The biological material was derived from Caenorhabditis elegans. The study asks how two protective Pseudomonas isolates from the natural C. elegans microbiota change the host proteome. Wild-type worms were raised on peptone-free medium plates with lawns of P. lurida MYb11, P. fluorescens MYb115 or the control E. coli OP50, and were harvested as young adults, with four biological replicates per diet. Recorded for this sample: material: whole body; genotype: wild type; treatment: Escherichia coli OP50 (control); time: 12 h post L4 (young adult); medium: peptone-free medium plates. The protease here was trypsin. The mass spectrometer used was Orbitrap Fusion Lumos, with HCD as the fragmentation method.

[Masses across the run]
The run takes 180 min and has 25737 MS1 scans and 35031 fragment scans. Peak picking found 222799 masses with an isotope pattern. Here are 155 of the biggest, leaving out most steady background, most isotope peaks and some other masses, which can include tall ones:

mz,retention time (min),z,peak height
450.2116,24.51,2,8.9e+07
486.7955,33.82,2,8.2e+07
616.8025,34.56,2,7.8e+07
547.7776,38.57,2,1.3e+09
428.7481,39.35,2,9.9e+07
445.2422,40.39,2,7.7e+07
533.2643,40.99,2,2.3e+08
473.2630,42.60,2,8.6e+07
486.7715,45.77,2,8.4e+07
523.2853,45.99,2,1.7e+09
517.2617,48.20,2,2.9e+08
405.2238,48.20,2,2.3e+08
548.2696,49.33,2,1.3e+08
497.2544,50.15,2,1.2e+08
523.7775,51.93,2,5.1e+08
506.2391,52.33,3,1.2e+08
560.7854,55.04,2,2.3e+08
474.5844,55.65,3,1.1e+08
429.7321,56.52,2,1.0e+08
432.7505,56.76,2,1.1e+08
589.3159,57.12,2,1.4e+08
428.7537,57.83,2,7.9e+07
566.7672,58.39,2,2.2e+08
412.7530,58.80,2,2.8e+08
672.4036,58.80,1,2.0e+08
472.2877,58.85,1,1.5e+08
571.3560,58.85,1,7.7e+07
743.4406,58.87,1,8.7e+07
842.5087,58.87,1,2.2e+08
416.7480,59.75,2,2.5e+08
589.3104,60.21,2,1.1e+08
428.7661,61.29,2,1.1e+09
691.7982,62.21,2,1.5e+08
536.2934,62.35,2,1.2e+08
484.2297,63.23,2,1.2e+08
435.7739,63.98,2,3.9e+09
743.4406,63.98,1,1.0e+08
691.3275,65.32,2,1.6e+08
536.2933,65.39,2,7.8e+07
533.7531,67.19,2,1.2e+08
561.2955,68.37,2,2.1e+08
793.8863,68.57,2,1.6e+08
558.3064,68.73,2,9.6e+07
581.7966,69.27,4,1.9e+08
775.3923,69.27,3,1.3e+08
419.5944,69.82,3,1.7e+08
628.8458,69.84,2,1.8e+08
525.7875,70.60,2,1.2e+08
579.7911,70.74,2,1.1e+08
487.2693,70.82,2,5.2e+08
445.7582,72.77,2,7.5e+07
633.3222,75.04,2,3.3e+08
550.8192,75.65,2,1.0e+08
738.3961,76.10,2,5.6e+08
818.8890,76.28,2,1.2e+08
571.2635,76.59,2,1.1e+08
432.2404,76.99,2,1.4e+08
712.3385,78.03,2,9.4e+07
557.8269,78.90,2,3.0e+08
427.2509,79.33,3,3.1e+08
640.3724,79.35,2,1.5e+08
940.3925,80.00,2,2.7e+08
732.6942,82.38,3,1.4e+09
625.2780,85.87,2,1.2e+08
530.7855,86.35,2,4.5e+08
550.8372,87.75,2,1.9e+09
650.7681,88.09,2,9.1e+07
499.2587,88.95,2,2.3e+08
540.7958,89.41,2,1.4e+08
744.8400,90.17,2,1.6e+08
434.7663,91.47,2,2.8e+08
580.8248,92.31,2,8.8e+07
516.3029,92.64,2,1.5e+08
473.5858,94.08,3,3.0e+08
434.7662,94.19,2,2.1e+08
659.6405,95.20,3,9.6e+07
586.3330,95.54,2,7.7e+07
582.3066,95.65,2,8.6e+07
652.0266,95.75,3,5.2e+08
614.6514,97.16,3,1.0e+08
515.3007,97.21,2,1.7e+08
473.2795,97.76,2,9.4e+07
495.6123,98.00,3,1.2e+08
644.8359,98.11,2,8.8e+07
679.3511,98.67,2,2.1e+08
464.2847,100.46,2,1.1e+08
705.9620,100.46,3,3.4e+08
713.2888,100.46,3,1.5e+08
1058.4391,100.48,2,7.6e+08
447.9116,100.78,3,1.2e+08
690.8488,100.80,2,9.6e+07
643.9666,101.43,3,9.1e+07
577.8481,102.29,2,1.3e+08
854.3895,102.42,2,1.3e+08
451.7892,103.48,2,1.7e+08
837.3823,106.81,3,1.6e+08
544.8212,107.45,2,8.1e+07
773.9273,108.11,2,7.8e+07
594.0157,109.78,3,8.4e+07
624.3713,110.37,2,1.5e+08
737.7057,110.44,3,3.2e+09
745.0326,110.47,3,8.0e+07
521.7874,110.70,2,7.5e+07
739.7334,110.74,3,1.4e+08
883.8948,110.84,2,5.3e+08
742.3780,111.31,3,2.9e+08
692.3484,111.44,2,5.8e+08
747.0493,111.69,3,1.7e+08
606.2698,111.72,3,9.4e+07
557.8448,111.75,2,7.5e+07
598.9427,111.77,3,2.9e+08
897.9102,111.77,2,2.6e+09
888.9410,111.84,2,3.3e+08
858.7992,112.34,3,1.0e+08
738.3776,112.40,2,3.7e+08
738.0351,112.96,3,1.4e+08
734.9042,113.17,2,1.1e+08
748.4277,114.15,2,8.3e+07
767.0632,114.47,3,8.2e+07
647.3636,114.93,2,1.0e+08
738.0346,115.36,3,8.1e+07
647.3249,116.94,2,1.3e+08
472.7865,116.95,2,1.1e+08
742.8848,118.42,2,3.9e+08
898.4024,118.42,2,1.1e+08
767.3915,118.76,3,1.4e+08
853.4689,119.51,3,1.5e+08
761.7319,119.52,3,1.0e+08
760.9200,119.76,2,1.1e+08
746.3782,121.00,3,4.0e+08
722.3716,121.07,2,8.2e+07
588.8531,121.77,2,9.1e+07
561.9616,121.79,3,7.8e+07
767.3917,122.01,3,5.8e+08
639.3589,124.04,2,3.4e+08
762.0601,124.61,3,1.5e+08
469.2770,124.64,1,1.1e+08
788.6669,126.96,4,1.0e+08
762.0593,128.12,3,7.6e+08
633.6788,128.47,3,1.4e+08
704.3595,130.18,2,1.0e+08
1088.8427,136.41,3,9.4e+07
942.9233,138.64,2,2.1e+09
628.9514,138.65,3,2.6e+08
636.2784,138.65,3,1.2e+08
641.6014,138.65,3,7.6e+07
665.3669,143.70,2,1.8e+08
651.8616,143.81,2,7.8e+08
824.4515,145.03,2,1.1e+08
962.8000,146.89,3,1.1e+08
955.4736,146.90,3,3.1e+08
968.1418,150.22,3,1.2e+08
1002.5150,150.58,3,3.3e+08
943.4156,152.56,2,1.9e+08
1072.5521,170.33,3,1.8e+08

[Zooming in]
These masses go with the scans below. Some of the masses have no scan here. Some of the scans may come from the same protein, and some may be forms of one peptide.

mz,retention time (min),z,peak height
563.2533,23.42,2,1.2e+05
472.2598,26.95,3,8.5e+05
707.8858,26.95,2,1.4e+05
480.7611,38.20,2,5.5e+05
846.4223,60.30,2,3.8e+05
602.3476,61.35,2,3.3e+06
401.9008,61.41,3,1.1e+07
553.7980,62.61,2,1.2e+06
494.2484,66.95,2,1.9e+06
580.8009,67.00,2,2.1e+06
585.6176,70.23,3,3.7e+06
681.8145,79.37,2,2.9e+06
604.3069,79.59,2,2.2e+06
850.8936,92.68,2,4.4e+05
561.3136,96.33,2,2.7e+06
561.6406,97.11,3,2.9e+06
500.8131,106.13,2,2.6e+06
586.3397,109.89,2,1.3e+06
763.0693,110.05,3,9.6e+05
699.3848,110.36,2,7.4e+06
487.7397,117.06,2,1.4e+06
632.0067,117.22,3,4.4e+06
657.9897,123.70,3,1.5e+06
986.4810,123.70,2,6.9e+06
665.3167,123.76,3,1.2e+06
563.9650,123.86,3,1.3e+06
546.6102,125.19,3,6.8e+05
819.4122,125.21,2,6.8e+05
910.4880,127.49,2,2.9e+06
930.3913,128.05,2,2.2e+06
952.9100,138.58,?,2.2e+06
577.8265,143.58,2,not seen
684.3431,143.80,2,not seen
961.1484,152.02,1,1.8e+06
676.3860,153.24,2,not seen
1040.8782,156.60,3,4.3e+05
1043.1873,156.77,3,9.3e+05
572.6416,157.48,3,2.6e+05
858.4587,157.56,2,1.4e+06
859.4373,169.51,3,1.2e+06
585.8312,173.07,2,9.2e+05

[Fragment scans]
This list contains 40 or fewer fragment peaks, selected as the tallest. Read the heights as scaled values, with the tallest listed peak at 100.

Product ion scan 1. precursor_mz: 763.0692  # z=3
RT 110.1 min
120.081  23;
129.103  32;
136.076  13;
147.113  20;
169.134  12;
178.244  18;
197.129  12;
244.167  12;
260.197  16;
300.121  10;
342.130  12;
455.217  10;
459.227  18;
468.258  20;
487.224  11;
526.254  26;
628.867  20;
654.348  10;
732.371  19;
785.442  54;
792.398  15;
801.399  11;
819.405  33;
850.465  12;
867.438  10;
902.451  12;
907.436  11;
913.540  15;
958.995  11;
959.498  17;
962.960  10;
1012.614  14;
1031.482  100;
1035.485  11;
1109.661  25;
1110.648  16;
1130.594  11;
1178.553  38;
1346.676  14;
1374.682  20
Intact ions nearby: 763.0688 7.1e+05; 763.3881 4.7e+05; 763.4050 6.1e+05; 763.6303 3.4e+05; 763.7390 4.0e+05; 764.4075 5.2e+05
Proposed sequence: RVPDTYSPDFPVKPEDLAIK
Match confidence: 0.99
Source protein: Cullin-associated NEDD8-dissociated protein 1 (cand-1, G5ED41)
Peak identities: b_2-NH3++ at 120.081 | y_1-H2O at 129.103 | imm Y at 136.076 | y_1 at 147.113 | int(VP-CO) at 169.134 | int(VP) at 197.129 | y_2 at 260.197 | int(SPD) at 300.121 | int(PED) at 342.130 | int(PEDL) at 455.217 | int(DFPV) at 459.227 | b_4 at 468.258 | int(PEDLA) at 526.254 | y_11++ at 628.867 | b_6 at 732.371 | y_7 at 785.442 | b_7-H2O at 801.399 | b_7 at 819.405 | y_8 at 913.540 | y_17-H2O++ at 958.995 | y_17-H2O++ M+1 at 959.498 | y_9 at 1012.614 | b_9 at 1031.482 | y_10 at 1109.661 | b_10 at 1178.553 | a_12 at 1346.676 | b_12 at 1374.682

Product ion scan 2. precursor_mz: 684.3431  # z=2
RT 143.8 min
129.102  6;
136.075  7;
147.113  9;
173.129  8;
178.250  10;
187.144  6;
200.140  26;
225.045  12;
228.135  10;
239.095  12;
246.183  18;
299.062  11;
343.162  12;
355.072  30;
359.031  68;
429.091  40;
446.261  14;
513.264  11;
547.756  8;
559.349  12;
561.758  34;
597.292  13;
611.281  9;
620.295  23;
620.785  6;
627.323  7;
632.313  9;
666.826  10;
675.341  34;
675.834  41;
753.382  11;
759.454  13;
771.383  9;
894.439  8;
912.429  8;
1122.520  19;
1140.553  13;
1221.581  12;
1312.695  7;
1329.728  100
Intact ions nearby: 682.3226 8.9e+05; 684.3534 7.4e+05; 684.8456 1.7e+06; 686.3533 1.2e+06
Proposed sequence: NLDLDSIIAEVK + a potassium ion in place of a proton (+37.956 Da) (site open)
Match confidence: 0.90
Source protein: Keratin, type II cytoskeletal 2 epidermal (KRT2, P35908, Homo sapiens) (or a close relative), a common contaminant
Peak identities: y_1-H2O at 129.102 | y_1 at 147.113 | a_2 at 200.140 | b_2 at 228.135 | y_2 at 246.183 | b_3 at 343.162 | y_4 at 446.261 | y_9++ at 513.264 | y_5 at 559.349 | y_11++ at 627.323 | p-H2O++ at 675.341 | p-NH3++ at 675.834 | y_7 at 759.454 | y_8-H2O at 894.439 | y_8 at 912.429 | b_10 at 1122.520 | y_10 at 1140.553 | b_11 at 1221.581

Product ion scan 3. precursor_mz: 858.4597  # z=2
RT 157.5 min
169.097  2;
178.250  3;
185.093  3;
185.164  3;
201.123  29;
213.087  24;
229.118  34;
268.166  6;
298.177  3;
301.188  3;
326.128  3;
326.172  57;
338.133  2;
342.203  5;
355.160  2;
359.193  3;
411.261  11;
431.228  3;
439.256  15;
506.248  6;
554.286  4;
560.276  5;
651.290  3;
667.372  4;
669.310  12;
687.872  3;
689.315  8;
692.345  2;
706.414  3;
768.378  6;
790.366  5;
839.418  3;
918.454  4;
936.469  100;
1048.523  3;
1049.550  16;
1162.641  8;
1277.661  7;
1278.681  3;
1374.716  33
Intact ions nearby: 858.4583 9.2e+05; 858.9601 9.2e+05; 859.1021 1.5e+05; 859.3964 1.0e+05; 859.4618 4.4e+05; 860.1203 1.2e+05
Proposed sequence: DLLPDLLPAVYEETK
Match confidence: 0.99
Source protein: Cullin-associated NEDD8-dissociated protein 1 (cand-1, G5ED41)
Peak identities: int(PA) at 169.097 | int(PD-CO) at 185.093 | a_2 at 201.123 | int(PD) at 213.087 | b_2 at 229.118 | int(PAV) at 268.166 | int(LPD) at 326.172 | b_3 at 342.203 | y_3-H2O at 359.193 | a_4 at 411.261 | int(PAVY) at 431.228 | b_4 at 439.256 | y_4 at 506.248 | b_5 at 554.286 | int(PAVYE) at 560.276 | y_5-H2O at 651.290 | b_6 at 667.372 | y_5 at 669.310 | y_12++ at 687.872 | int(PAVYEE) at 689.315 | y_6 at 768.378 | y_7 at 839.418 | y_8-H2O at 918.454 | y_8 at 936.469 | y_9 at 1049.550 | y_10 at 1162.641 | y_11 at 1277.661 | y_12 at 1374.716

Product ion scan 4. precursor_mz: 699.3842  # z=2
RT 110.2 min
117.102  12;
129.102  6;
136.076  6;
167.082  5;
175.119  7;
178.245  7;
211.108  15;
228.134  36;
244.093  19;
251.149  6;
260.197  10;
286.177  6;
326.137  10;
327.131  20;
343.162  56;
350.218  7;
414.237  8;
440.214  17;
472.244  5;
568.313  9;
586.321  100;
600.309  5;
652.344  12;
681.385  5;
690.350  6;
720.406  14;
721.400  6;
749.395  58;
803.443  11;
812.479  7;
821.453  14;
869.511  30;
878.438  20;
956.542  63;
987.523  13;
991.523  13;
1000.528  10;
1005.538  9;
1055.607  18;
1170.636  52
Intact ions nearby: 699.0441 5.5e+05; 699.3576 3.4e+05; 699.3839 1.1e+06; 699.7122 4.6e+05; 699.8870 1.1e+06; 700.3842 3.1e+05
Proposed sequence: VQDVSGLLPNDLK
Match confidence: 0.99
Source protein: Troponin T (mup-2, Q27371)
Peak identities: y_1-H2O at 129.102 | b_2-NH3 at 211.108 | b_2 at 228.134 | int(QD) at 244.093 | y_2 at 260.197 | b_3-NH3 at 326.137 | int(PND) at 327.131 | b_3 at 343.162 | int(LPND) at 440.214 | y_4-NH3 at 472.244 | y_5-H2O at 568.313 | y_5 at 586.321 | y_8 at 869.511 | y_9 at 956.542 | b_10-H2O at 1005.538 | y_10 at 1055.607 | y_11 at 1170.636
Probably co-isolated: IHVQEITPSVIEPSYGIGR, 3+, precursor 699.04. Ions: y_1 at 175.119 | b_2 at 251.149 | b_3 at 350.218 | y_6 at 652.344 | b_6 at 720.406 | y_7 at 749.395 | b_7 at 821.453 | y_8 at 878.438 | y_9 at 991.523

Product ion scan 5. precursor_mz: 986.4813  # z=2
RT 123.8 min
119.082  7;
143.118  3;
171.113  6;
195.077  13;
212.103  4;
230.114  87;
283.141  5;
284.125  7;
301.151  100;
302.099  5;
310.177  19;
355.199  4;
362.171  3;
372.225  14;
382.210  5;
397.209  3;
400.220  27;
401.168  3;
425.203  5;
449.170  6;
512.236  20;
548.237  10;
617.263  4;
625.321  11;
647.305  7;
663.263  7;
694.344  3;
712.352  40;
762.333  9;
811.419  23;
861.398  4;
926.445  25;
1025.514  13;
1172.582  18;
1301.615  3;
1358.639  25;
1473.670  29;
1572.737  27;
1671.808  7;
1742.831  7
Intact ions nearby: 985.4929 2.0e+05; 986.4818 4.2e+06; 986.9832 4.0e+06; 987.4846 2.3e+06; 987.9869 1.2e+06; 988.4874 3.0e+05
Proposed sequence: TQAVVDGEFVDVSLSDYK
Match confidence: 0.99
Source protein: Peroxiredoxin prdx-2 (prdx-2, A0A0K3AUJ9)
Peak identities: int(AV-CO) at 143.118 | int(AV) at 171.113 | b_2-H2O at 212.103 | b_2 at 230.114 | b_3-H2O at 283.141 | b_3-NH3 at 284.125 | b_3 at 301.151 | int(DGE) at 302.099 | y_2 at 310.177 | int(FVD) at 362.171 | a_4 at 372.225 | b_4-H2O at 382.210 | b_4 at 400.220 | int(VDGE) at 401.168 | y_3 at 425.203 | int(DGEF) at 449.170 | y_4 at 512.236 | y_5 at 625.321 | y_6-H2O at 694.344 | y_6 at 712.352 | y_7 at 811.419 | y_8 at 926.445 | y_9 at 1025.514 | y_10 at 1172.582 | y_11 at 1301.615 | y_12 at 1358.639 | y_13 at 1473.670 | y_14 at 1572.737 | y_15 at 1671.808 | y_16 at 1742.831

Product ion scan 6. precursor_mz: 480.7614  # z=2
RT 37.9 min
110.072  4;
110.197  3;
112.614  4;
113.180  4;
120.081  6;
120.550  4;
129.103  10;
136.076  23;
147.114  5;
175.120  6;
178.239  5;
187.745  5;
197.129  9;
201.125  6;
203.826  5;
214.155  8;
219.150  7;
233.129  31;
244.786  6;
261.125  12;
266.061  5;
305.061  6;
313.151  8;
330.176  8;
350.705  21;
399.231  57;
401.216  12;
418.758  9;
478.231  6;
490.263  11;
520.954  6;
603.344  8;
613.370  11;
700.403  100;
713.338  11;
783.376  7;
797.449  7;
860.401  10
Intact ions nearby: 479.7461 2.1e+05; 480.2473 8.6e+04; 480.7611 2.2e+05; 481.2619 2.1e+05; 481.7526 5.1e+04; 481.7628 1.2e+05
Proposed sequence: YPPLSQQK
Match confidence: 0.99
Source protein: Aldehyde dehydrogenase (alh-4, A0A486WWU7)
Peak identities: y_1-H2O at 129.103 | imm Y at 136.076 | y_1 at 147.114 | int(LS) at 201.125 | a_2 at 233.129 | b_2 at 261.125 | a_3 at 330.176 | y_6++ at 350.705 | y_7++ at 399.231 | y_4 at 490.263 | y_5 at 603.344 | y_6 at 700.403 | y_7 at 797.449

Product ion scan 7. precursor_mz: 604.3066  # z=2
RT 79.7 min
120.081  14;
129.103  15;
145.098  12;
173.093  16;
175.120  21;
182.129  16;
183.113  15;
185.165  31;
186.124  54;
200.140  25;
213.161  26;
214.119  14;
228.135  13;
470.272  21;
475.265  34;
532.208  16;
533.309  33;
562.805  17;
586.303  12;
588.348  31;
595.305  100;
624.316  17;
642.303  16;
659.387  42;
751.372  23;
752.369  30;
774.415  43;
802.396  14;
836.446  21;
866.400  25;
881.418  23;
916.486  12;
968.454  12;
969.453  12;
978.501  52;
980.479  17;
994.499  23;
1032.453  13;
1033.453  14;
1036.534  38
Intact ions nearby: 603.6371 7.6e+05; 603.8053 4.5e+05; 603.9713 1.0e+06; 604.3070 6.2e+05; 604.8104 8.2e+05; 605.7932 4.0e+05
Proposed sequence: QTGFDAISNVR
Match confidence: 0.99
Source protein: Warthog protein 1 (wrt-1, Q94128)
Peak identities: imm F at 120.081 | y_1 at 175.120 | y_4 at 475.265 | b_5-NH3 at 532.208 | y_5 at 588.348 | p-H2O++ at 595.305 | y_6 at 659.387 | y_7 at 774.415 | y_9 at 978.501

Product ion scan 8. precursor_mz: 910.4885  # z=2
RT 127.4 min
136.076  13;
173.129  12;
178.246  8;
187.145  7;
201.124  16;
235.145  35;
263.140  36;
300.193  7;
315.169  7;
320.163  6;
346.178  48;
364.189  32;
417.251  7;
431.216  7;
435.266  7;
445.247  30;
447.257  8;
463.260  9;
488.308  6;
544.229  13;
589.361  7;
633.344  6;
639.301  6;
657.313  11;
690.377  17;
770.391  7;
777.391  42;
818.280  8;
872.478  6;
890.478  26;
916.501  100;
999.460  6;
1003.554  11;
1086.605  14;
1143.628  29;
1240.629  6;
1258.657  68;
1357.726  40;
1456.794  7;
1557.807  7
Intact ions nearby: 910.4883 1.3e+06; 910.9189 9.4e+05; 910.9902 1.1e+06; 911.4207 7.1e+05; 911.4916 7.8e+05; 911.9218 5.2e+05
Proposed sequence: YVTVVN[Deamidated]GGIPETTDLLK
Match confidence: 0.99
Source protein: Aldehyde dehydrogenase (alh-4, A0A486WWU7)
Peak identities: imm Y at 136.076 | int(VT-CO) at 173.129 | int(VT) at 201.124 | a_2 at 235.145 | b_2 at 263.140 | int(VTV) at 300.193 | b_3-H2O at 346.178 | b_3 at 364.189 | int(TTDL) at 431.216 | b_4-H2O at 445.247 | b_4 at 463.260 | y_4 at 488.308 | int(PETTD) at 544.229 | y_5 at 589.361 | int(PETTDL) at 657.313 | y_8 at 916.501 | y_10 at 1086.605 | y_11 at 1143.628 | y_12 at 1258.657 | y_13 at 1357.726 | y_14 at 1456.794

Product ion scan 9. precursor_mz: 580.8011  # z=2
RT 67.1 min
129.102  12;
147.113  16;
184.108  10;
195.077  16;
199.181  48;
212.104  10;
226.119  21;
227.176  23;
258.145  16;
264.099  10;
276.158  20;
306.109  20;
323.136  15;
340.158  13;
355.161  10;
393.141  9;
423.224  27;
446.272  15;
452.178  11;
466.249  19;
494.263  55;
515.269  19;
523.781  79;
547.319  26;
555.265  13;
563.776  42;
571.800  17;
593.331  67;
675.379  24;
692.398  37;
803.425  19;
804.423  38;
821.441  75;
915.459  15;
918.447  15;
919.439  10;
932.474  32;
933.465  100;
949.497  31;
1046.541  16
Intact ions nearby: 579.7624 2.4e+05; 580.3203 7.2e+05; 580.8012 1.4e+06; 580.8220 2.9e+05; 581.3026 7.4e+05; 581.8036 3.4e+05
Proposed sequence: NPQEVVAFEK
Match confidence: 0.99
Source protein: Cullin-associated NEDD8-dissociated protein 1 (cand-1, G5ED41)
Peak identities: y_1-H2O at 129.102 | y_1 at 147.113 | a_2 at 184.108 | b_2-NH3 at 195.077 | b_2 at 212.104 | int(PQ) at 226.119 | y_2-H2O at 258.145 | y_2 at 276.158 | b_3-NH3 at 323.136 | b_3 at 340.158 | int(PQE) at 355.161 | y_3 at 423.224 | b_4-NH3 at 452.178 | y_8-H2O++ at 466.249 | y_4 at 494.263 | y_9-NH3++ at 515.269 | y_9++ at 523.781 | p-H2O++ at 571.800 | y_5 at 593.331 | y_6-NH3 at 675.379 | y_6 at 692.398 | y_7-H2O at 803.425 | y_7-NH3 at 804.423 | y_7 at 821.441 | y_8-NH3 at 932.474 | y_8 at 949.497

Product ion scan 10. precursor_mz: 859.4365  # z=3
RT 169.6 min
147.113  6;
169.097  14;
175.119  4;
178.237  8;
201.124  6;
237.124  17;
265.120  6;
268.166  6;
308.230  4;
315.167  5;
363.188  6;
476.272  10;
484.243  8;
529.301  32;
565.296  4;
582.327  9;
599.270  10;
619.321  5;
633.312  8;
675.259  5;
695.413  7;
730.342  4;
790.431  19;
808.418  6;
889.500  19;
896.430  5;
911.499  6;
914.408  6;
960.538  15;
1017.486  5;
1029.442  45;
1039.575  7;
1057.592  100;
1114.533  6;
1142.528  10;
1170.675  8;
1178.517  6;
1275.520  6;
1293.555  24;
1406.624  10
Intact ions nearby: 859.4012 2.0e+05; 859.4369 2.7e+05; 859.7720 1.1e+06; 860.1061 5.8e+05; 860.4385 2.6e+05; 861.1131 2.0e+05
Proposed sequence: TYPSGLEDSLDDIIPAVSNILTDK
Match confidence: 0.99
Source protein: Cullin-associated NEDD8-dissociated protein 1 (cand-1, G5ED41)
Peak identities: y_1 at 147.113 | int(PA) at 169.097 | int(SL) at 201.124 | a_2 at 237.124 | b_2 at 265.120 | int(PAV) at 268.166 | int(SNI) at 315.167 | y_3 at 363.188 | y_4 at 476.272 | int(PSGLE) at 484.243 | y_10++ at 529.301 | int(PAVSNI) at 582.327 | int(PSGLED) at 599.270 | b_7-H2O at 730.342 | y_7 at 790.431 | y_8 at 889.500 | y_9 at 960.538 | y_10-H2O at 1039.575 | y_10 at 1057.592 | y_11 at 1170.675 | b_11 at 1178.517 | b_12 at 1293.555 | b_13 at 1406.624

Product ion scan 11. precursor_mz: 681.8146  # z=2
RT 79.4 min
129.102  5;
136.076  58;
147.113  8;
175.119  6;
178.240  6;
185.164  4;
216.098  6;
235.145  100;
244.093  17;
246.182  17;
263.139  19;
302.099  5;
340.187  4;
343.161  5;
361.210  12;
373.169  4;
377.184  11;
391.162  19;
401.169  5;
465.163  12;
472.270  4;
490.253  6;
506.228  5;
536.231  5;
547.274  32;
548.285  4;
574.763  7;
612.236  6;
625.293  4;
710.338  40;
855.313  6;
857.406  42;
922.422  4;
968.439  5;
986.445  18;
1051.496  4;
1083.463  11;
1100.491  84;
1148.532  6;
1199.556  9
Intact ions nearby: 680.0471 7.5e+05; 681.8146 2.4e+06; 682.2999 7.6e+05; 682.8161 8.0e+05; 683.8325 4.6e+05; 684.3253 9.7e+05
Proposed sequence: YVNEFYGEDVK
Match confidence: 0.99
Source protein: Aldehyde dehydrogenase (alh-4, A0A486WWU7)
Peak identities: y_1-H2O at 129.102 | imm Y at 136.076 | y_1 at 147.113 | int(NE-CO) at 216.098 | a_2 at 235.145 | int(NE) at 244.093 | y_2 at 246.182 | b_2 at 263.139 | int(GED) at 302.099 | int(VNE) at 343.161 | y_3 at 361.210 | b_3 at 377.184 | int(NEF) at 391.162 | int(GEDV) at 401.169 | int(YGED) at 465.163 | y_4 at 490.253 | b_4 at 506.228 | y_5 at 547.274 | y_6 at 710.338 | y_7 at 857.406 | y_8-H2O at 968.439 | y_8 at 986.445 | y_9-NH3 at 1083.463 | y_9 at 1100.491 | y_10 at 1199.556

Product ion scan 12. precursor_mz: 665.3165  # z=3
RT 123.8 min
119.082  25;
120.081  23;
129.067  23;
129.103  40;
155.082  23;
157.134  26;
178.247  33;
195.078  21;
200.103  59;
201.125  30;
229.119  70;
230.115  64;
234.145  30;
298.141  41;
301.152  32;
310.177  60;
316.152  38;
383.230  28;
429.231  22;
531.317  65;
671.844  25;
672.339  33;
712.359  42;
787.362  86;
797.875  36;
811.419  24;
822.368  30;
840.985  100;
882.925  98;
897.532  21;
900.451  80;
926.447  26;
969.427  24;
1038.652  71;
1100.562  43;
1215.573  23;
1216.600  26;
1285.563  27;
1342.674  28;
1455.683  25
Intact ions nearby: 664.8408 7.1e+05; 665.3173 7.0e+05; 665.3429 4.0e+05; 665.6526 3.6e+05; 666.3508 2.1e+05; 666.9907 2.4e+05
Compared with scan 5, this peptide measures about 21.98 Da heavier. Recurring here: that scan's b_2, b_3, y_2, y_6, y_7 and y_8.
Proposed sequence: TQAVVDGEFVDVSLSDYK with a sodium ion in place of a proton (+21.982 Da); the site is not settled
Match confidence: 0.90
Source protein: Peroxiredoxin prdx-2 (prdx-2, A0A0K3AUJ9)
Peak identities: imm F at 120.081 | y_1-H2O at 129.103 | b_2 at 230.115 | int(LSD-H2O) at 298.141 | b_3 at 301.152 | y_2 at 310.177 | int(LSD) at 316.152 | y_6 at 712.359 | y_14++ at 797.875 | y_7 at 811.419 | b_8 at 822.368 | y_16++ at 882.925 | y_8 at 926.447 | b_9 at 969.427

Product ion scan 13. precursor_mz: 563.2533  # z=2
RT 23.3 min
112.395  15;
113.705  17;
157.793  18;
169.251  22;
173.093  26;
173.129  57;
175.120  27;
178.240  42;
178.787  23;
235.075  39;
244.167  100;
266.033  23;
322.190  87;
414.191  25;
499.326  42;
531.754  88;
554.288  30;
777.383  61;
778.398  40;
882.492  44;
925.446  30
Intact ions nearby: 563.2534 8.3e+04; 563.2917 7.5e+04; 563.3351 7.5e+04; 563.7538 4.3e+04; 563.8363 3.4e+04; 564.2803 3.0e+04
Proposed sequence: M[Oxidation]SNPDKDFR
Match confidence: 0.99
Source protein: Cullin-associated NEDD8-dissociated protein 1 (cand-1, G5ED41)
Peak identities: y_1 at 175.120 | b_2 at 235.075 | y_2 at 322.190 | y_6 at 777.383

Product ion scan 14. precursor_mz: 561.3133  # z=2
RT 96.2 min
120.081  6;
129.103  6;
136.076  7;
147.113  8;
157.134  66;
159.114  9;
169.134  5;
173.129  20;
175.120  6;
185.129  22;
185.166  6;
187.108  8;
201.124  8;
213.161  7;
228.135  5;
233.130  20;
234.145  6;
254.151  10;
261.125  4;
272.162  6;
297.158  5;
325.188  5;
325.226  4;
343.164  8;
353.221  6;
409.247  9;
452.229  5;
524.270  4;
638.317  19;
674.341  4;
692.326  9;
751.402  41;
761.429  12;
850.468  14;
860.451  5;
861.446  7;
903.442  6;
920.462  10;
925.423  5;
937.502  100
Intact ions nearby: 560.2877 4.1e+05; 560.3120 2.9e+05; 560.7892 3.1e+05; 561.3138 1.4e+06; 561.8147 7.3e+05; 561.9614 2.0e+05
Proposed sequence: AISVLNDYVK
Match confidence: 0.99
Source protein: DUF19 domain-containing protein (CELE_F54F7.3, Q20790)
Peak identities: y_1-H2O at 129.103 | imm Y at 136.076 | y_1 at 147.113 | a_2 at 157.134 | int(SV-CO) at 159.114 | int(IS-CO) at 173.129 | b_2 at 185.129 | int(VL-CO) at 185.166 | int(SV) at 187.108 | int(IS) at 201.124 | int(VL) at 213.161 | int(LN) at 228.135 | b_3-H2O at 254.151 | b_3 at 272.162 | int(LND) at 343.164 | b_4-H2O at 353.221 | y_3 at 409.247 | y_4 at 524.270 | y_5 at 638.317 | y_6 at 751.402 | y_7 at 850.468 | y_8 at 937.502

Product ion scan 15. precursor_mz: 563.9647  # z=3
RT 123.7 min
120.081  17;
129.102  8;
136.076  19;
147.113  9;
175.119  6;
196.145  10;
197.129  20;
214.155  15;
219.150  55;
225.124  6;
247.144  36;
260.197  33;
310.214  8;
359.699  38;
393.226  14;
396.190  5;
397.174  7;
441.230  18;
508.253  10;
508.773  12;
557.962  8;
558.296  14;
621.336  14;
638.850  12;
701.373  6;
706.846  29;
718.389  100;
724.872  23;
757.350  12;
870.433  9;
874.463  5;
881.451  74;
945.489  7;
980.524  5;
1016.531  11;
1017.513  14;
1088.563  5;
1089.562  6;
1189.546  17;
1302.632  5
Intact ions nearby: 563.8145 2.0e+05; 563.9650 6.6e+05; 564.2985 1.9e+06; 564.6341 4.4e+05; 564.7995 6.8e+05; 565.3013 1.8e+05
Proposed sequence: QIGDFLAAVRDEDLK
Match confidence: 0.99
Source protein: Cullin-associated NEDD8-dissociated protein 1 (cand-1, G5ED41)
Peak identities: imm F at 120.081 | y_1-H2O at 129.102 | y_1 at 147.113 | a_2 at 214.155 | b_2-NH3 at 225.124 | y_2 at 260.197 | b_4-H2O at 396.190 | b_4-NH3 at 397.174 | y_9++ at 508.773 | p-H2O+++ at 557.962 | p-NH3+++ at 558.296 | y_11++ at 638.850 | b_13-H2O++ at 706.846 | y_13++ at 724.872 | y_7 at 874.463 | y_9 at 1016.531

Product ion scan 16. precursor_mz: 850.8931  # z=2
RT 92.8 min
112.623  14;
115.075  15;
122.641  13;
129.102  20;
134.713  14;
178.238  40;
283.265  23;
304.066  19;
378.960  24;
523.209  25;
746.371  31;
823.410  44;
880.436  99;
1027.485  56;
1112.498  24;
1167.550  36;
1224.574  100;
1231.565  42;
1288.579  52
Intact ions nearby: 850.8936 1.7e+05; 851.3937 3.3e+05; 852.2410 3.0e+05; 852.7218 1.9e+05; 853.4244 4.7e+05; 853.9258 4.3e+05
Proposed sequence: AGGGGLGGM[Oxidation]FGGFGQSTAR
Match confidence: 0.90
Source protein: AFG3-like protein spg-7 (spg-7, Q9N3T5)
Peak identities: y_8 at 823.410 | y_9 at 880.436 | y_10 at 1027.485 | y_12 at 1231.565 | y_13 at 1288.579

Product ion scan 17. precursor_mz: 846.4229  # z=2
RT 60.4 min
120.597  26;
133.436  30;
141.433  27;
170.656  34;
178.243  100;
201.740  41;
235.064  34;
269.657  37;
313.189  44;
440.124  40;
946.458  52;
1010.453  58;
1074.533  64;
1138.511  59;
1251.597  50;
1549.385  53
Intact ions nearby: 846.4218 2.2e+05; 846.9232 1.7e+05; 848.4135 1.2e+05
Proposed sequence: LAQQLQTANM[Oxidation]SDSIR
Match confidence: 0.90
Source protein: Cullin-associated NEDD8-dissociated protein 1 (cand-1, G5ED41)
Peak identities: b_3 at 313.189 | y_9-CH4SO at 946.458 | y_9 at 1010.453 | y_10 at 1138.511 | y_11 at 1251.597

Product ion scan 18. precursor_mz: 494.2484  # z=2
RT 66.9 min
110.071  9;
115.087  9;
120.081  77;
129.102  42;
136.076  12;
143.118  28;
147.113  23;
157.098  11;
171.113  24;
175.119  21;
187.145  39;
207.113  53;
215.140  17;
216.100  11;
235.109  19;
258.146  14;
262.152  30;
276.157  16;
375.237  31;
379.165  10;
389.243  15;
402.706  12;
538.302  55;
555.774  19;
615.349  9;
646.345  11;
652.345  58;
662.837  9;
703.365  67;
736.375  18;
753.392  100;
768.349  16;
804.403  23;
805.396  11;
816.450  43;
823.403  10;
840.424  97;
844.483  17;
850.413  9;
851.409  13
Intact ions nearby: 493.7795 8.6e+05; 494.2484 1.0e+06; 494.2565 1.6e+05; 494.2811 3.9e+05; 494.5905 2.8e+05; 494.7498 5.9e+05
Proposed sequence: FSTNYLSR
Match confidence: 0.99
Source protein: Cullin-associated NEDD8-dissociated protein 1 (cand-1, G5ED41)
Peak identities: imm F at 120.081 | imm Y at 136.076 | y_1 at 175.119 | a_2 at 207.113 | int(TN) at 216.100 | b_2 at 235.109 | y_2 at 262.152 | y_3 at 375.237 | int(TNY) at 379.165 | y_4 at 538.302 | y_5 at 652.345 | y_6 at 753.392 | y_7-NH3 at 823.403 | y_7 at 840.424

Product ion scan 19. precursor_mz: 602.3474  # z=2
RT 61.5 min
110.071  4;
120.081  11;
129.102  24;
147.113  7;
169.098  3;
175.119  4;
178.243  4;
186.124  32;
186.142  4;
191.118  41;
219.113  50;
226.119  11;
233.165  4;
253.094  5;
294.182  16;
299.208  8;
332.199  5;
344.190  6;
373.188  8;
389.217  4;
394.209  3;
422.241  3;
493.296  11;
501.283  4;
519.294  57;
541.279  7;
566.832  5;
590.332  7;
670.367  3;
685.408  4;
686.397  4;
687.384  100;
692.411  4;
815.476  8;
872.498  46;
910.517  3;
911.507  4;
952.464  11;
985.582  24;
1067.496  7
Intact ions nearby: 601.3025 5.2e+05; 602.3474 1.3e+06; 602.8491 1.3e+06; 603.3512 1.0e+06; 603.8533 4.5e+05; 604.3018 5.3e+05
Proposed sequence: AFIGKPAPQFK
Match confidence: 0.99
Source protein: Peroxiredoxin prdx-2 (prdx-2, A0A0K3AUJ9)
Peak identities: imm F at 120.081 | y_1-H2O at 129.102 | y_1 at 147.113 | int(PA) at 169.098 | int(GK) at 186.124 | a_2 at 191.118 | b_2 at 219.113 | int(PQ) at 226.119 | y_2 at 294.182 | int(IGK) at 299.208 | b_3 at 332.199 | y_6++ at 344.190 | int(PQF) at 373.188 | b_4 at 389.217 | int(PAPQ) at 394.209 | y_3 at 422.241 | y_9++ at 493.296 | y_4-H2O at 501.283 | y_4 at 519.294 | int(PAPQF) at 541.279 | y_10++ at 566.832 | y_5 at 590.332 | b_7 at 685.408 | y_6 at 687.384 | y_7 at 815.476 | y_8 at 872.498 | b_9 at 910.517 | y_9 at 985.582

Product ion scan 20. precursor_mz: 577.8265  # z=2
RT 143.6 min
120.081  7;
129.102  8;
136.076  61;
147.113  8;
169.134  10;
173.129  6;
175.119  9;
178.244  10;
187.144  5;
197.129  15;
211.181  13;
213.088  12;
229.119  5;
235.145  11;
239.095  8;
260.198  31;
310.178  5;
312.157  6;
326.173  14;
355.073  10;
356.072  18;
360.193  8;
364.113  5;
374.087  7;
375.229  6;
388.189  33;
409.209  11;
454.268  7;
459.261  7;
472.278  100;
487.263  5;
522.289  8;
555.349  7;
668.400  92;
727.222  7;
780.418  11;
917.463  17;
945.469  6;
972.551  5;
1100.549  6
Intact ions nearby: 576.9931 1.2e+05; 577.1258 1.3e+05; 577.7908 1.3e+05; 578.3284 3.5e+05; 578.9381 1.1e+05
Proposed sequence: [Gln->pyro-Glu]-QIYVPVPDIK
Match confidence: 0.99
Source protein: AFG3-like protein spg-7 (spg-7, Q9N3T5)
Peak identities: y_1-H2O at 129.102 | imm Y at 136.076 | y_1 at 147.113 | a_2 at 197.129 | int(PD) at 213.088 | int(DI) at 229.119 | y_2 at 260.198 | int(VPD) at 312.157 | int(PDI) at 326.173 | a_3 at 360.193 | y_3 at 375.229 | b_3 at 388.189 | int(PVPD) at 409.209 | y_4-H2O at 454.268 | int(YVPV) at 459.261 | y_4 at 472.278 | y_6 at 668.400

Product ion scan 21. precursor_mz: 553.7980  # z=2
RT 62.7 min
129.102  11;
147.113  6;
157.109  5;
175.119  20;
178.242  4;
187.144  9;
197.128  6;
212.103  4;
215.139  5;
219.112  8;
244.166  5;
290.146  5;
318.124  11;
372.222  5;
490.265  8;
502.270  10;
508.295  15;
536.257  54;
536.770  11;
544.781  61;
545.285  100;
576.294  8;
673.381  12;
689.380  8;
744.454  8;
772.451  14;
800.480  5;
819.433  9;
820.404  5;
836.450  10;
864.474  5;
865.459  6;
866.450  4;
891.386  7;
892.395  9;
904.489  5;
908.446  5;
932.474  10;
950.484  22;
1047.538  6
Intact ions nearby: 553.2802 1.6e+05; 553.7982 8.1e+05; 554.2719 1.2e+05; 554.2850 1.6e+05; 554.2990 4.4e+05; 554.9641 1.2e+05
Proposed sequence: RNFLAAVC[Carbamidomethyl]R
Match confidence: 0.99
Source protein: Troponin T (mup-2, Q27371)
Peak identities: y_1-H2O at 157.109 | y_1 at 175.119 | y_2-NH3 at 318.124 | p-NH3++ at 545.285 | y_5 at 576.294 | b_6 at 673.381 | y_6 at 689.380 | a_7 at 744.454 | b_7 at 772.451 | y_7-NH3 at 819.433 | y_7 at 836.450 | a_8 at 904.489 | b_8 at 932.474 | y_8 at 950.484

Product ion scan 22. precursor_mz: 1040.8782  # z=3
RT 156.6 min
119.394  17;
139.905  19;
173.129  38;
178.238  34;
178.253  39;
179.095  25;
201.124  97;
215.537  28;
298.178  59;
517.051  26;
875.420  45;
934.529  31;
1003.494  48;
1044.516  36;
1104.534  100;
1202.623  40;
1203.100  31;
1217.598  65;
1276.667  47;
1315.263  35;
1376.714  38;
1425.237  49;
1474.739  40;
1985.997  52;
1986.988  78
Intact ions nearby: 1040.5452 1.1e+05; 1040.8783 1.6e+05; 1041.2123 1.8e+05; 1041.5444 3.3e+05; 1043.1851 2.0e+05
Proposed sequence: no confident match

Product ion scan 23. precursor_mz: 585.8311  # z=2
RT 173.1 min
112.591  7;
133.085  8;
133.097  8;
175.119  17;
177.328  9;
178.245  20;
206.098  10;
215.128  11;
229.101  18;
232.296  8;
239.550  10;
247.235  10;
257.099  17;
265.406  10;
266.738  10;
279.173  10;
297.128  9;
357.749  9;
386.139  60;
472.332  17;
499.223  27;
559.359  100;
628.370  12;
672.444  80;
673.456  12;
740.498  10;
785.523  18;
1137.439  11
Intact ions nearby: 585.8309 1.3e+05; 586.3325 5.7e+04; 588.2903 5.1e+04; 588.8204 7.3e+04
Proposed sequence: C[Pyro-carbamidomethyl]IELLSALIR
Match confidence: 0.75
Other possibilities: something else (confidence 0.25)
Source protein: Cullin-associated NEDD8-dissociated protein 1 (cand-1, G5ED41), if the peptide is right
Peak identities: y_1 at 175.119 | a_2 at 229.101 | b_2 at 257.099 | b_3 at 386.139 | y_4 at 472.332 | b_4 at 499.223 | y_5 at 559.359 | y_6 at 672.444 | y_7 at 785.523

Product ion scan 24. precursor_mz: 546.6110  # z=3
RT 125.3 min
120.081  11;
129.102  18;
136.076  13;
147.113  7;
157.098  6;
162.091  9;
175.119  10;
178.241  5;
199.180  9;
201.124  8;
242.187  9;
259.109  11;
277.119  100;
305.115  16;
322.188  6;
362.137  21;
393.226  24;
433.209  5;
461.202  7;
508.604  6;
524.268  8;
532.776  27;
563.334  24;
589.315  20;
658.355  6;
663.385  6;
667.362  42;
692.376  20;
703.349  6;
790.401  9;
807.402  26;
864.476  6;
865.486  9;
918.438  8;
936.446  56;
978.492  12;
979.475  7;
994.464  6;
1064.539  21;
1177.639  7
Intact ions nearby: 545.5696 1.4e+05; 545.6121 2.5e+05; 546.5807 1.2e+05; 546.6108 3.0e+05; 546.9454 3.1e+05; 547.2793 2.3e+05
Proposed sequence: [Delta:H(2)C(2)]-DYGVLKEDEGIAFR
Match confidence: 0.85
Other possibilities: something else (confidence 0.15)
Source protein: Peroxiredoxin prdx-2 (prdx-2, A0A0K3AUJ9)
Peak identities: imm F at 120.081 | int(GV-CO) at 129.102 | imm Y at 136.076 | int(GV) at 157.098 | y_1 at 175.119 | int(LK) at 242.187 | a_2 at 277.119 | b_2 at 305.115 | y_2 at 322.188 | b_3 at 362.137 | y_3 at 393.226 | a_4 at 433.209 | b_4 at 461.202 | y_9++ at 532.776 | y_5 at 563.334 | y_10++ at 589.315 | y_12-H2O++ at 658.355 | y_12++ at 667.362 | y_6 at 692.376 | y_7 at 807.402 | y_8-H2O at 918.438 | y_8 at 936.446 | y_9 at 1064.539

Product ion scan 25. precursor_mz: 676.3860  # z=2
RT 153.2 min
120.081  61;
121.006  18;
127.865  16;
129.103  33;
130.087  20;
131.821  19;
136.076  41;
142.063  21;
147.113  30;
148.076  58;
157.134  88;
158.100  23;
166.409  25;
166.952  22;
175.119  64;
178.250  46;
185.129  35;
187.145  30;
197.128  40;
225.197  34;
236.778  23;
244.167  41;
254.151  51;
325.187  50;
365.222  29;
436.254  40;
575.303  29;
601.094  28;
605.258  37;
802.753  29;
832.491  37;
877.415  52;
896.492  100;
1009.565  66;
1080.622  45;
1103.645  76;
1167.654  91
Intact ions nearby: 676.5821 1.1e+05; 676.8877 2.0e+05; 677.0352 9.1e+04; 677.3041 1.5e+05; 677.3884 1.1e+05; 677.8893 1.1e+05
Proposed sequence: AISAISM[Oxidation]LLAAFK
Match confidence: 0.99
Source protein: Cullin-associated NEDD8-dissociated protein 1 (cand-1, G5ED41)
Peak identities: imm F at 120.081 | y_1-H2O at 129.103 | y_1-NH3 at 130.087 | y_1 at 147.113 | a_2 at 157.134 | b_2 at 185.129 | a_3 at 244.167 | b_3-H2O at 254.151 | b_4-H2O at 325.187 | y_3 at 365.222 | y_4 at 436.254 | y_8-CH4SO at 832.491 | y_8 at 896.492 | y_9 at 1009.565 | y_10 at 1080.622 | y_11-CH4SO at 1103.645 | y_11 at 1167.654

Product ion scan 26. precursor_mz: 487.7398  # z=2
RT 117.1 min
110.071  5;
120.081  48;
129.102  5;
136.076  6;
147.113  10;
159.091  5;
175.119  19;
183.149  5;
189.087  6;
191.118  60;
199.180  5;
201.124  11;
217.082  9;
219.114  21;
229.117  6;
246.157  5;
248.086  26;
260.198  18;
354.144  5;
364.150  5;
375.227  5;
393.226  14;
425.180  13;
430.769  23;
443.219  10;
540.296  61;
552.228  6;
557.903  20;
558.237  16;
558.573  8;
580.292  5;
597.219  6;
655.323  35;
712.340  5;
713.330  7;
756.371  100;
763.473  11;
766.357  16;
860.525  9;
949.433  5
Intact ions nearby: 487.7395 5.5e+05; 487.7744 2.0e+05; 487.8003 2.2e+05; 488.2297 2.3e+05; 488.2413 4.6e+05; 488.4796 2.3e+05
Proposed sequence: not identified

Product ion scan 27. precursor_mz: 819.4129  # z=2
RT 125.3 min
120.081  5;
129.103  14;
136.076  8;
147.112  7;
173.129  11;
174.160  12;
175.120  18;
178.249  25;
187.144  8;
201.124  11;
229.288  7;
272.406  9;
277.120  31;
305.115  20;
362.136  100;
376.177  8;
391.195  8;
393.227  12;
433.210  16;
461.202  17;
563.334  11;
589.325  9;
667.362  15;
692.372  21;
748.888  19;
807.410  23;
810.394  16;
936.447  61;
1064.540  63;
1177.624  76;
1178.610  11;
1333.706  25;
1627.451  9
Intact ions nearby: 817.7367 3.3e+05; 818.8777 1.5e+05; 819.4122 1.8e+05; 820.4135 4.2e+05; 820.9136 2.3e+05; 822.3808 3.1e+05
Same neutral mass as scan 24, at another charge and at about the same time. Recurring here: scan 24's y_3, y_5, y_6, y_7, y_8, y_9, y_10++ and y_12++.
Proposed sequence: [Delta:H(2)C(2)]-DYGVLKEDEGIAFR
Match confidence: 0.85
Other possibilities: something else (confidence 0.15)
Source protein: Peroxiredoxin prdx-2 (prdx-2, A0A0K3AUJ9)
Peak identities: imm F at 120.081 | imm Y at 136.076 | y_1 at 175.120 | a_2 at 277.120 | b_2 at 305.115 | b_3 at 362.136 | y_3 at 393.227 | a_4 at 433.210 | b_4 at 461.202 | y_5 at 563.334 | y_10++ at 589.325 | y_12++ at 667.362 | y_6 at 692.372 | y_13++ at 748.888 | y_7 at 807.410 | y_8 at 936.447 | y_9 at 1064.540 | y_10 at 1177.624 | y_12 at 1333.706

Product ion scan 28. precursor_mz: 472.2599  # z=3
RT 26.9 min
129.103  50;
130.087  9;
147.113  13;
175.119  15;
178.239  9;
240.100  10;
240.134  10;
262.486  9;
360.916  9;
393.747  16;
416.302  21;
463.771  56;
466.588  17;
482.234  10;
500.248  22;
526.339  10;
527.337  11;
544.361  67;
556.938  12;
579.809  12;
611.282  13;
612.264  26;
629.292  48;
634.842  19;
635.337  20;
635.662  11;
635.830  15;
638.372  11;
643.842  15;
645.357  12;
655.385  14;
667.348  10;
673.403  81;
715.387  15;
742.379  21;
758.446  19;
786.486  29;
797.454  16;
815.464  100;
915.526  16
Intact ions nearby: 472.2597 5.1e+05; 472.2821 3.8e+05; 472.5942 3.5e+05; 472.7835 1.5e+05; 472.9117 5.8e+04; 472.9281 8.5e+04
Proposed sequence: KQNEELEQIRK
Match confidence: 0.99
Source protein: Troponin T (mup-2, Q27371)
Peak identities: y_1-H2O at 129.103 | y_1-NH3 at 130.087 | y_1 at 147.113 | b_2-NH3 at 240.134 | y_6++ at 393.747 | y_3 at 416.302 | p-NH3+++ at 466.588 | b_4-H2O at 482.234 | b_4 at 500.248 | y_4-NH3 at 527.337 | y_4 at 544.361 | y_9++ at 579.809 | b_5-H2O at 611.282 | b_5-NH3 at 612.264 | b_5 at 629.292 | b_10++ at 634.842 | y_10-NH3++ at 635.337 | y_10++ at 643.842 | y_5-H2O at 655.385 | y_5 at 673.403 | b_6 at 742.379 | y_6 at 786.486 | y_7 at 915.526
Probably co-isolated: KGLEQQLK, 2+, precursor 472.28. Ions: y_5 at 645.357 | y_6 at 758.446 | b_7 at 797.454 | y_7 at 815.464

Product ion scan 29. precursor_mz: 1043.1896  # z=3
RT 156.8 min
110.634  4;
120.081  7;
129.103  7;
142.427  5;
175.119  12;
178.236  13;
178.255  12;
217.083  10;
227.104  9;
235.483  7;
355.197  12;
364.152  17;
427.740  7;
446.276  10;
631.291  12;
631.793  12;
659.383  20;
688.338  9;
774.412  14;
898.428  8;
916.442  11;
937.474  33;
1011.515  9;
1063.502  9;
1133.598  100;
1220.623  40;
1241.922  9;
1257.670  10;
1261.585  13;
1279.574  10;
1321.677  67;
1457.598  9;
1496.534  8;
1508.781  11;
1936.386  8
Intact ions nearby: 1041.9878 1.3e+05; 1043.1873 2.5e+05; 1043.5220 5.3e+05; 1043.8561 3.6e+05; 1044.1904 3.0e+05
Proposed sequence: TDFPEKPTFESLLDSVTSPVYDNVALSR
Match confidence: 0.90
Source protein: Cullin-associated NEDD8-dissociated protein 1 (cand-1, G5ED41)
Peak identities: imm F at 120.081 | y_1 at 175.119 | b_2 at 217.083 | int(PE) at 227.104 | int(PEK) at 355.197 | b_3 at 364.152 | y_4 at 446.276 | b_11-H2O++ at 631.291 | b_11-H2O++ M+1 at 631.793 | y_6 at 659.383 | y_7 at 774.412 | b_8-H2O at 898.428 | b_8 at 916.442 | y_8 at 937.474 | b_9 at 1063.502 | y_10 at 1133.598 | y_11 at 1220.623 | b_11-H2O at 1261.585 | b_11 at 1279.574 | y_12 at 1321.677

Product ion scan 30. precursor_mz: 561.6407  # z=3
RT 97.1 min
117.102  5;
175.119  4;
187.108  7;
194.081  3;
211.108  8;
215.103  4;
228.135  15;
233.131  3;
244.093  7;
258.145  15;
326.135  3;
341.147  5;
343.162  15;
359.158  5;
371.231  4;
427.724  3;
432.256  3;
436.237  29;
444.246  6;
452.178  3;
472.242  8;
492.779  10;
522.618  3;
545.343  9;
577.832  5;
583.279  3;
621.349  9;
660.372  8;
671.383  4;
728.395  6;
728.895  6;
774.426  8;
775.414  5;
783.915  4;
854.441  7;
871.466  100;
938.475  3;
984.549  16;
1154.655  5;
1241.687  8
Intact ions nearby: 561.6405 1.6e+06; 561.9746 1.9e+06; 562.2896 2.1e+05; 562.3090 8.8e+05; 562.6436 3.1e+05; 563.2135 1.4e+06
Relative to scan 4, the neutral mass is about 285.15 Da heavier. Recurring here: scan 4's b_2 and b_3. Shifted by that mass: scan 4's y_2 to 545.343 (y_4 here), y_5 to 871.466 (y_7 here), y_8 to 1154.655 (y_10 here), y_9 to 1241.687 (y_11 here).
Proposed sequence: VQDVSGLLPNDLKER
Match confidence: 0.99
Source protein: Troponin T (mup-2, Q27371)
Peak identities: y_1 at 175.119 | int(VS) at 187.108 | b_2-NH3 at 211.108 | int(DV) at 215.103 | b_2 at 228.135 | int(QD) at 244.093 | int(KE) at 258.145 | b_3-NH3 at 326.135 | b_3 at 343.162 | int(DVSG) at 359.158 | int(LKE) at 371.231 | y_7-NH3++ at 427.724 | y_3 at 432.256 | y_7++ at 436.237 | y_8++ at 492.779 | y_4 at 545.343 | y_10++ at 577.832 | y_11++ at 621.349 | y_5 at 660.372 | y_13++ at 728.395 | y_13++ M+1 at 728.895 | y_14-NH3++ at 783.915 | y_7-NH3 at 854.441 | y_7 at 871.466 | y_8 at 984.549 | y_10 at 1154.655 | y_11 at 1241.687

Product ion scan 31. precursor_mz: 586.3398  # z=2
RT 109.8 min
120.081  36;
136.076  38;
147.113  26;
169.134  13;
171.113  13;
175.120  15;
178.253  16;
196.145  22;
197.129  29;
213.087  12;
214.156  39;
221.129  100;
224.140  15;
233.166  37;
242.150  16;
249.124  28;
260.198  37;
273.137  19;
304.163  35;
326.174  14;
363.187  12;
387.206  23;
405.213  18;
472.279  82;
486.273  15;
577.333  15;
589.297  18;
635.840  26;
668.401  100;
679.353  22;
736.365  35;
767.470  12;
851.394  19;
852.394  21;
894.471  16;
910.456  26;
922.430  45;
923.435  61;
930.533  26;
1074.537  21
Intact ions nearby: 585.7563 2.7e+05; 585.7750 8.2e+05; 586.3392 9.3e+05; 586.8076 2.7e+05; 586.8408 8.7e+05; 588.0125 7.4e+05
Against scan 20, this peptide measures about 17.03 Da heavier. The peaks in common include that scan's y_1, y_2, y_4 and y_6. Shifted by that mass: that scan's b_3 to 405.213.
Proposed sequence: QIYVPVPDIK
Match confidence: 0.99
Source protein: AFG3-like protein spg-7 (spg-7, Q9N3T5)
Peak identities: imm Y at 136.076 | y_1 at 147.113 | int(VP-CO) at 169.134 | int(VP) at 197.129 | int(PD) at 213.087 | a_2 at 214.156 | b_2-H2O at 224.140 | b_2 at 242.150 | y_2 at 260.198 | int(PDI) at 326.174 | b_3-H2O at 387.206 | b_3 at 405.213 | y_4 at 472.279 | b_4-H2O at 486.273 | p-H2O++ at 577.333 | y_6 at 668.401 | y_7 at 767.470 | b_8-H2O at 894.471 | y_8 at 930.533
Probably co-isolated: TFADFGLDER, 2+, precursor 585.77. Ions: y_1 at 175.120 | b_2 at 249.124 | y_2 at 304.163 | y_5 at 589.297 | y_6 at 736.365 | y_7 at 851.394 | y_8 at 922.430

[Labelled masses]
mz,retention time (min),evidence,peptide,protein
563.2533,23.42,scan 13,M[Oxidation]SNPDKDFR,cand-1
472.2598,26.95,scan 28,KQNEELEQIRK,mup-2
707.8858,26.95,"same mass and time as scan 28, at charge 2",KQNEELEQIRK,mup-2
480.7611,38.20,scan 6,YPPLSQQK,alh-4
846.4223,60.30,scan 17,LAQQLQTANM[Oxidation]SDSIR,cand-1
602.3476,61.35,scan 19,AFIGKPAPQFK,prdx-2
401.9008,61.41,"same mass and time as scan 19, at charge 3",AFIGKPAPQFK,prdx-2
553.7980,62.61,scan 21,RNFLAAVC[Carbamidomethyl]R,mup-2
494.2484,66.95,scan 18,FSTNYLSR,cand-1
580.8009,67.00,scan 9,NPQEVVAFEK,cand-1
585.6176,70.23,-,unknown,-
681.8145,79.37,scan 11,YVNEFYGEDVK,alh-4
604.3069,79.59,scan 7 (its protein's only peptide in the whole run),QTGFDAISNVR,wrt-1 (rests on one peptide)
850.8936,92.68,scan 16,AGGGGLGGM[Oxidation]FGGFGQSTAR,spg-7
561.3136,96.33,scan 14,AISVLNDYVK,DUF19 domain-containing protein (Q20790)
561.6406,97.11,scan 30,VQDVSGLLPNDLKER,mup-2
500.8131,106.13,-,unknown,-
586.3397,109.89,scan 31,QIYVPVPDIK,spg-7
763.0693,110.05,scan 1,RVPDTYSPDFPVKPEDLAIK,cand-1
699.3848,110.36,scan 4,VQDVSGLLPNDLK,mup-2
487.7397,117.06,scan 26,unknown,-
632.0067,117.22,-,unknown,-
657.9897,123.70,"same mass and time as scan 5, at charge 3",TQAVVDGEFVDVSLSDYK,prdx-2
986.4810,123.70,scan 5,TQAVVDGEFVDVSLSDYK,prdx-2
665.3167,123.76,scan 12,TQAVVDGEFVDVSLSDYK with a sodium ion in place of a proton (+21.982 Da); the site is not settled,prdx-2
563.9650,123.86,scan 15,QIGDFLAAVRDEDLK,cand-1
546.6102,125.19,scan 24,[Delta:H(2)C(2)]-DYGVLKEDEGIAFR,prdx-2
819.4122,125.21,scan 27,[Delta:H(2)C(2)]-DYGVLKEDEGIAFR,prdx-2
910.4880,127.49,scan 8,YVTVVN[Deamidated]GGIPETTDLLK,alh-4
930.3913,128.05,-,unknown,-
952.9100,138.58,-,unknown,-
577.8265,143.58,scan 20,[Gln->pyro-Glu]-QIYVPVPDIK,spg-7
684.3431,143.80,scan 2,NLDLDSIIAEVK with a potassium ion in place of a proton (+37.956 Da); the site is not settled,"KRT2 of Homo sapiens (or a close relative), a contaminant"
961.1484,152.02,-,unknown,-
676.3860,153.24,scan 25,AISAISM[Oxidation]LLAAFK,cand-1
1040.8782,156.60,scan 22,unknown,-
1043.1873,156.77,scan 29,TDFPEKPTFESLLDSVTSPVYDNVALSR,cand-1
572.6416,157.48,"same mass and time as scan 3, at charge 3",DLLPDLLPAVYEETK,cand-1
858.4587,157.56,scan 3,DLLPDLLPAVYEETK,cand-1
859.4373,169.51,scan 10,TYPSGLEDSLDDIIPAVSNILTDK,cand-1
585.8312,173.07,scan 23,C[Pyro-carbamidomethyl]IELLSALIR (uncertain),"cand-1, if the peptide is right"

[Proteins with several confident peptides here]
- Scans 1, 3, 9, 10, 13, 15, 17, 18, 25 and 29: 10 peptides of Cullin-associated NEDD8-dissociated protein 1 (cand-1, G5ED41). These scans cover residues 13-21, 298-307, 443-450, 494-517, 616-628, 792-819, 849-863, 876-895, 1047-1061 and 1083-1097 of its 1274 residues. Scan 23 may belong here too.
- Scans 4, 21, 28 and 30: 4 peptides of Troponin T (mup-2, Q27371). These scans cover residues 212-235 and 345-355 of its 405 residues.
- Scans 5, 12, 19, 24 and 27: 3 peptides of Peroxiredoxin prdx-2 (prdx-2, A0A0K3AUJ9). These scans cover residues 10-38 and 118-131 of its 201 residues.
- Scans 6, 8 and 11: 3 peptides of Aldehyde dehydrogenase (alh-4, A0A486WWU7). These scans cover residues 161-177, 266-276 and 443-450 of its 495 residues.
- Scans 16, 20 and 31: 2 peptides of AFG3-like protein spg-7 (spg-7, Q9N3T5). These scans cover residues 263-281 and 459-468 of its 782 residues.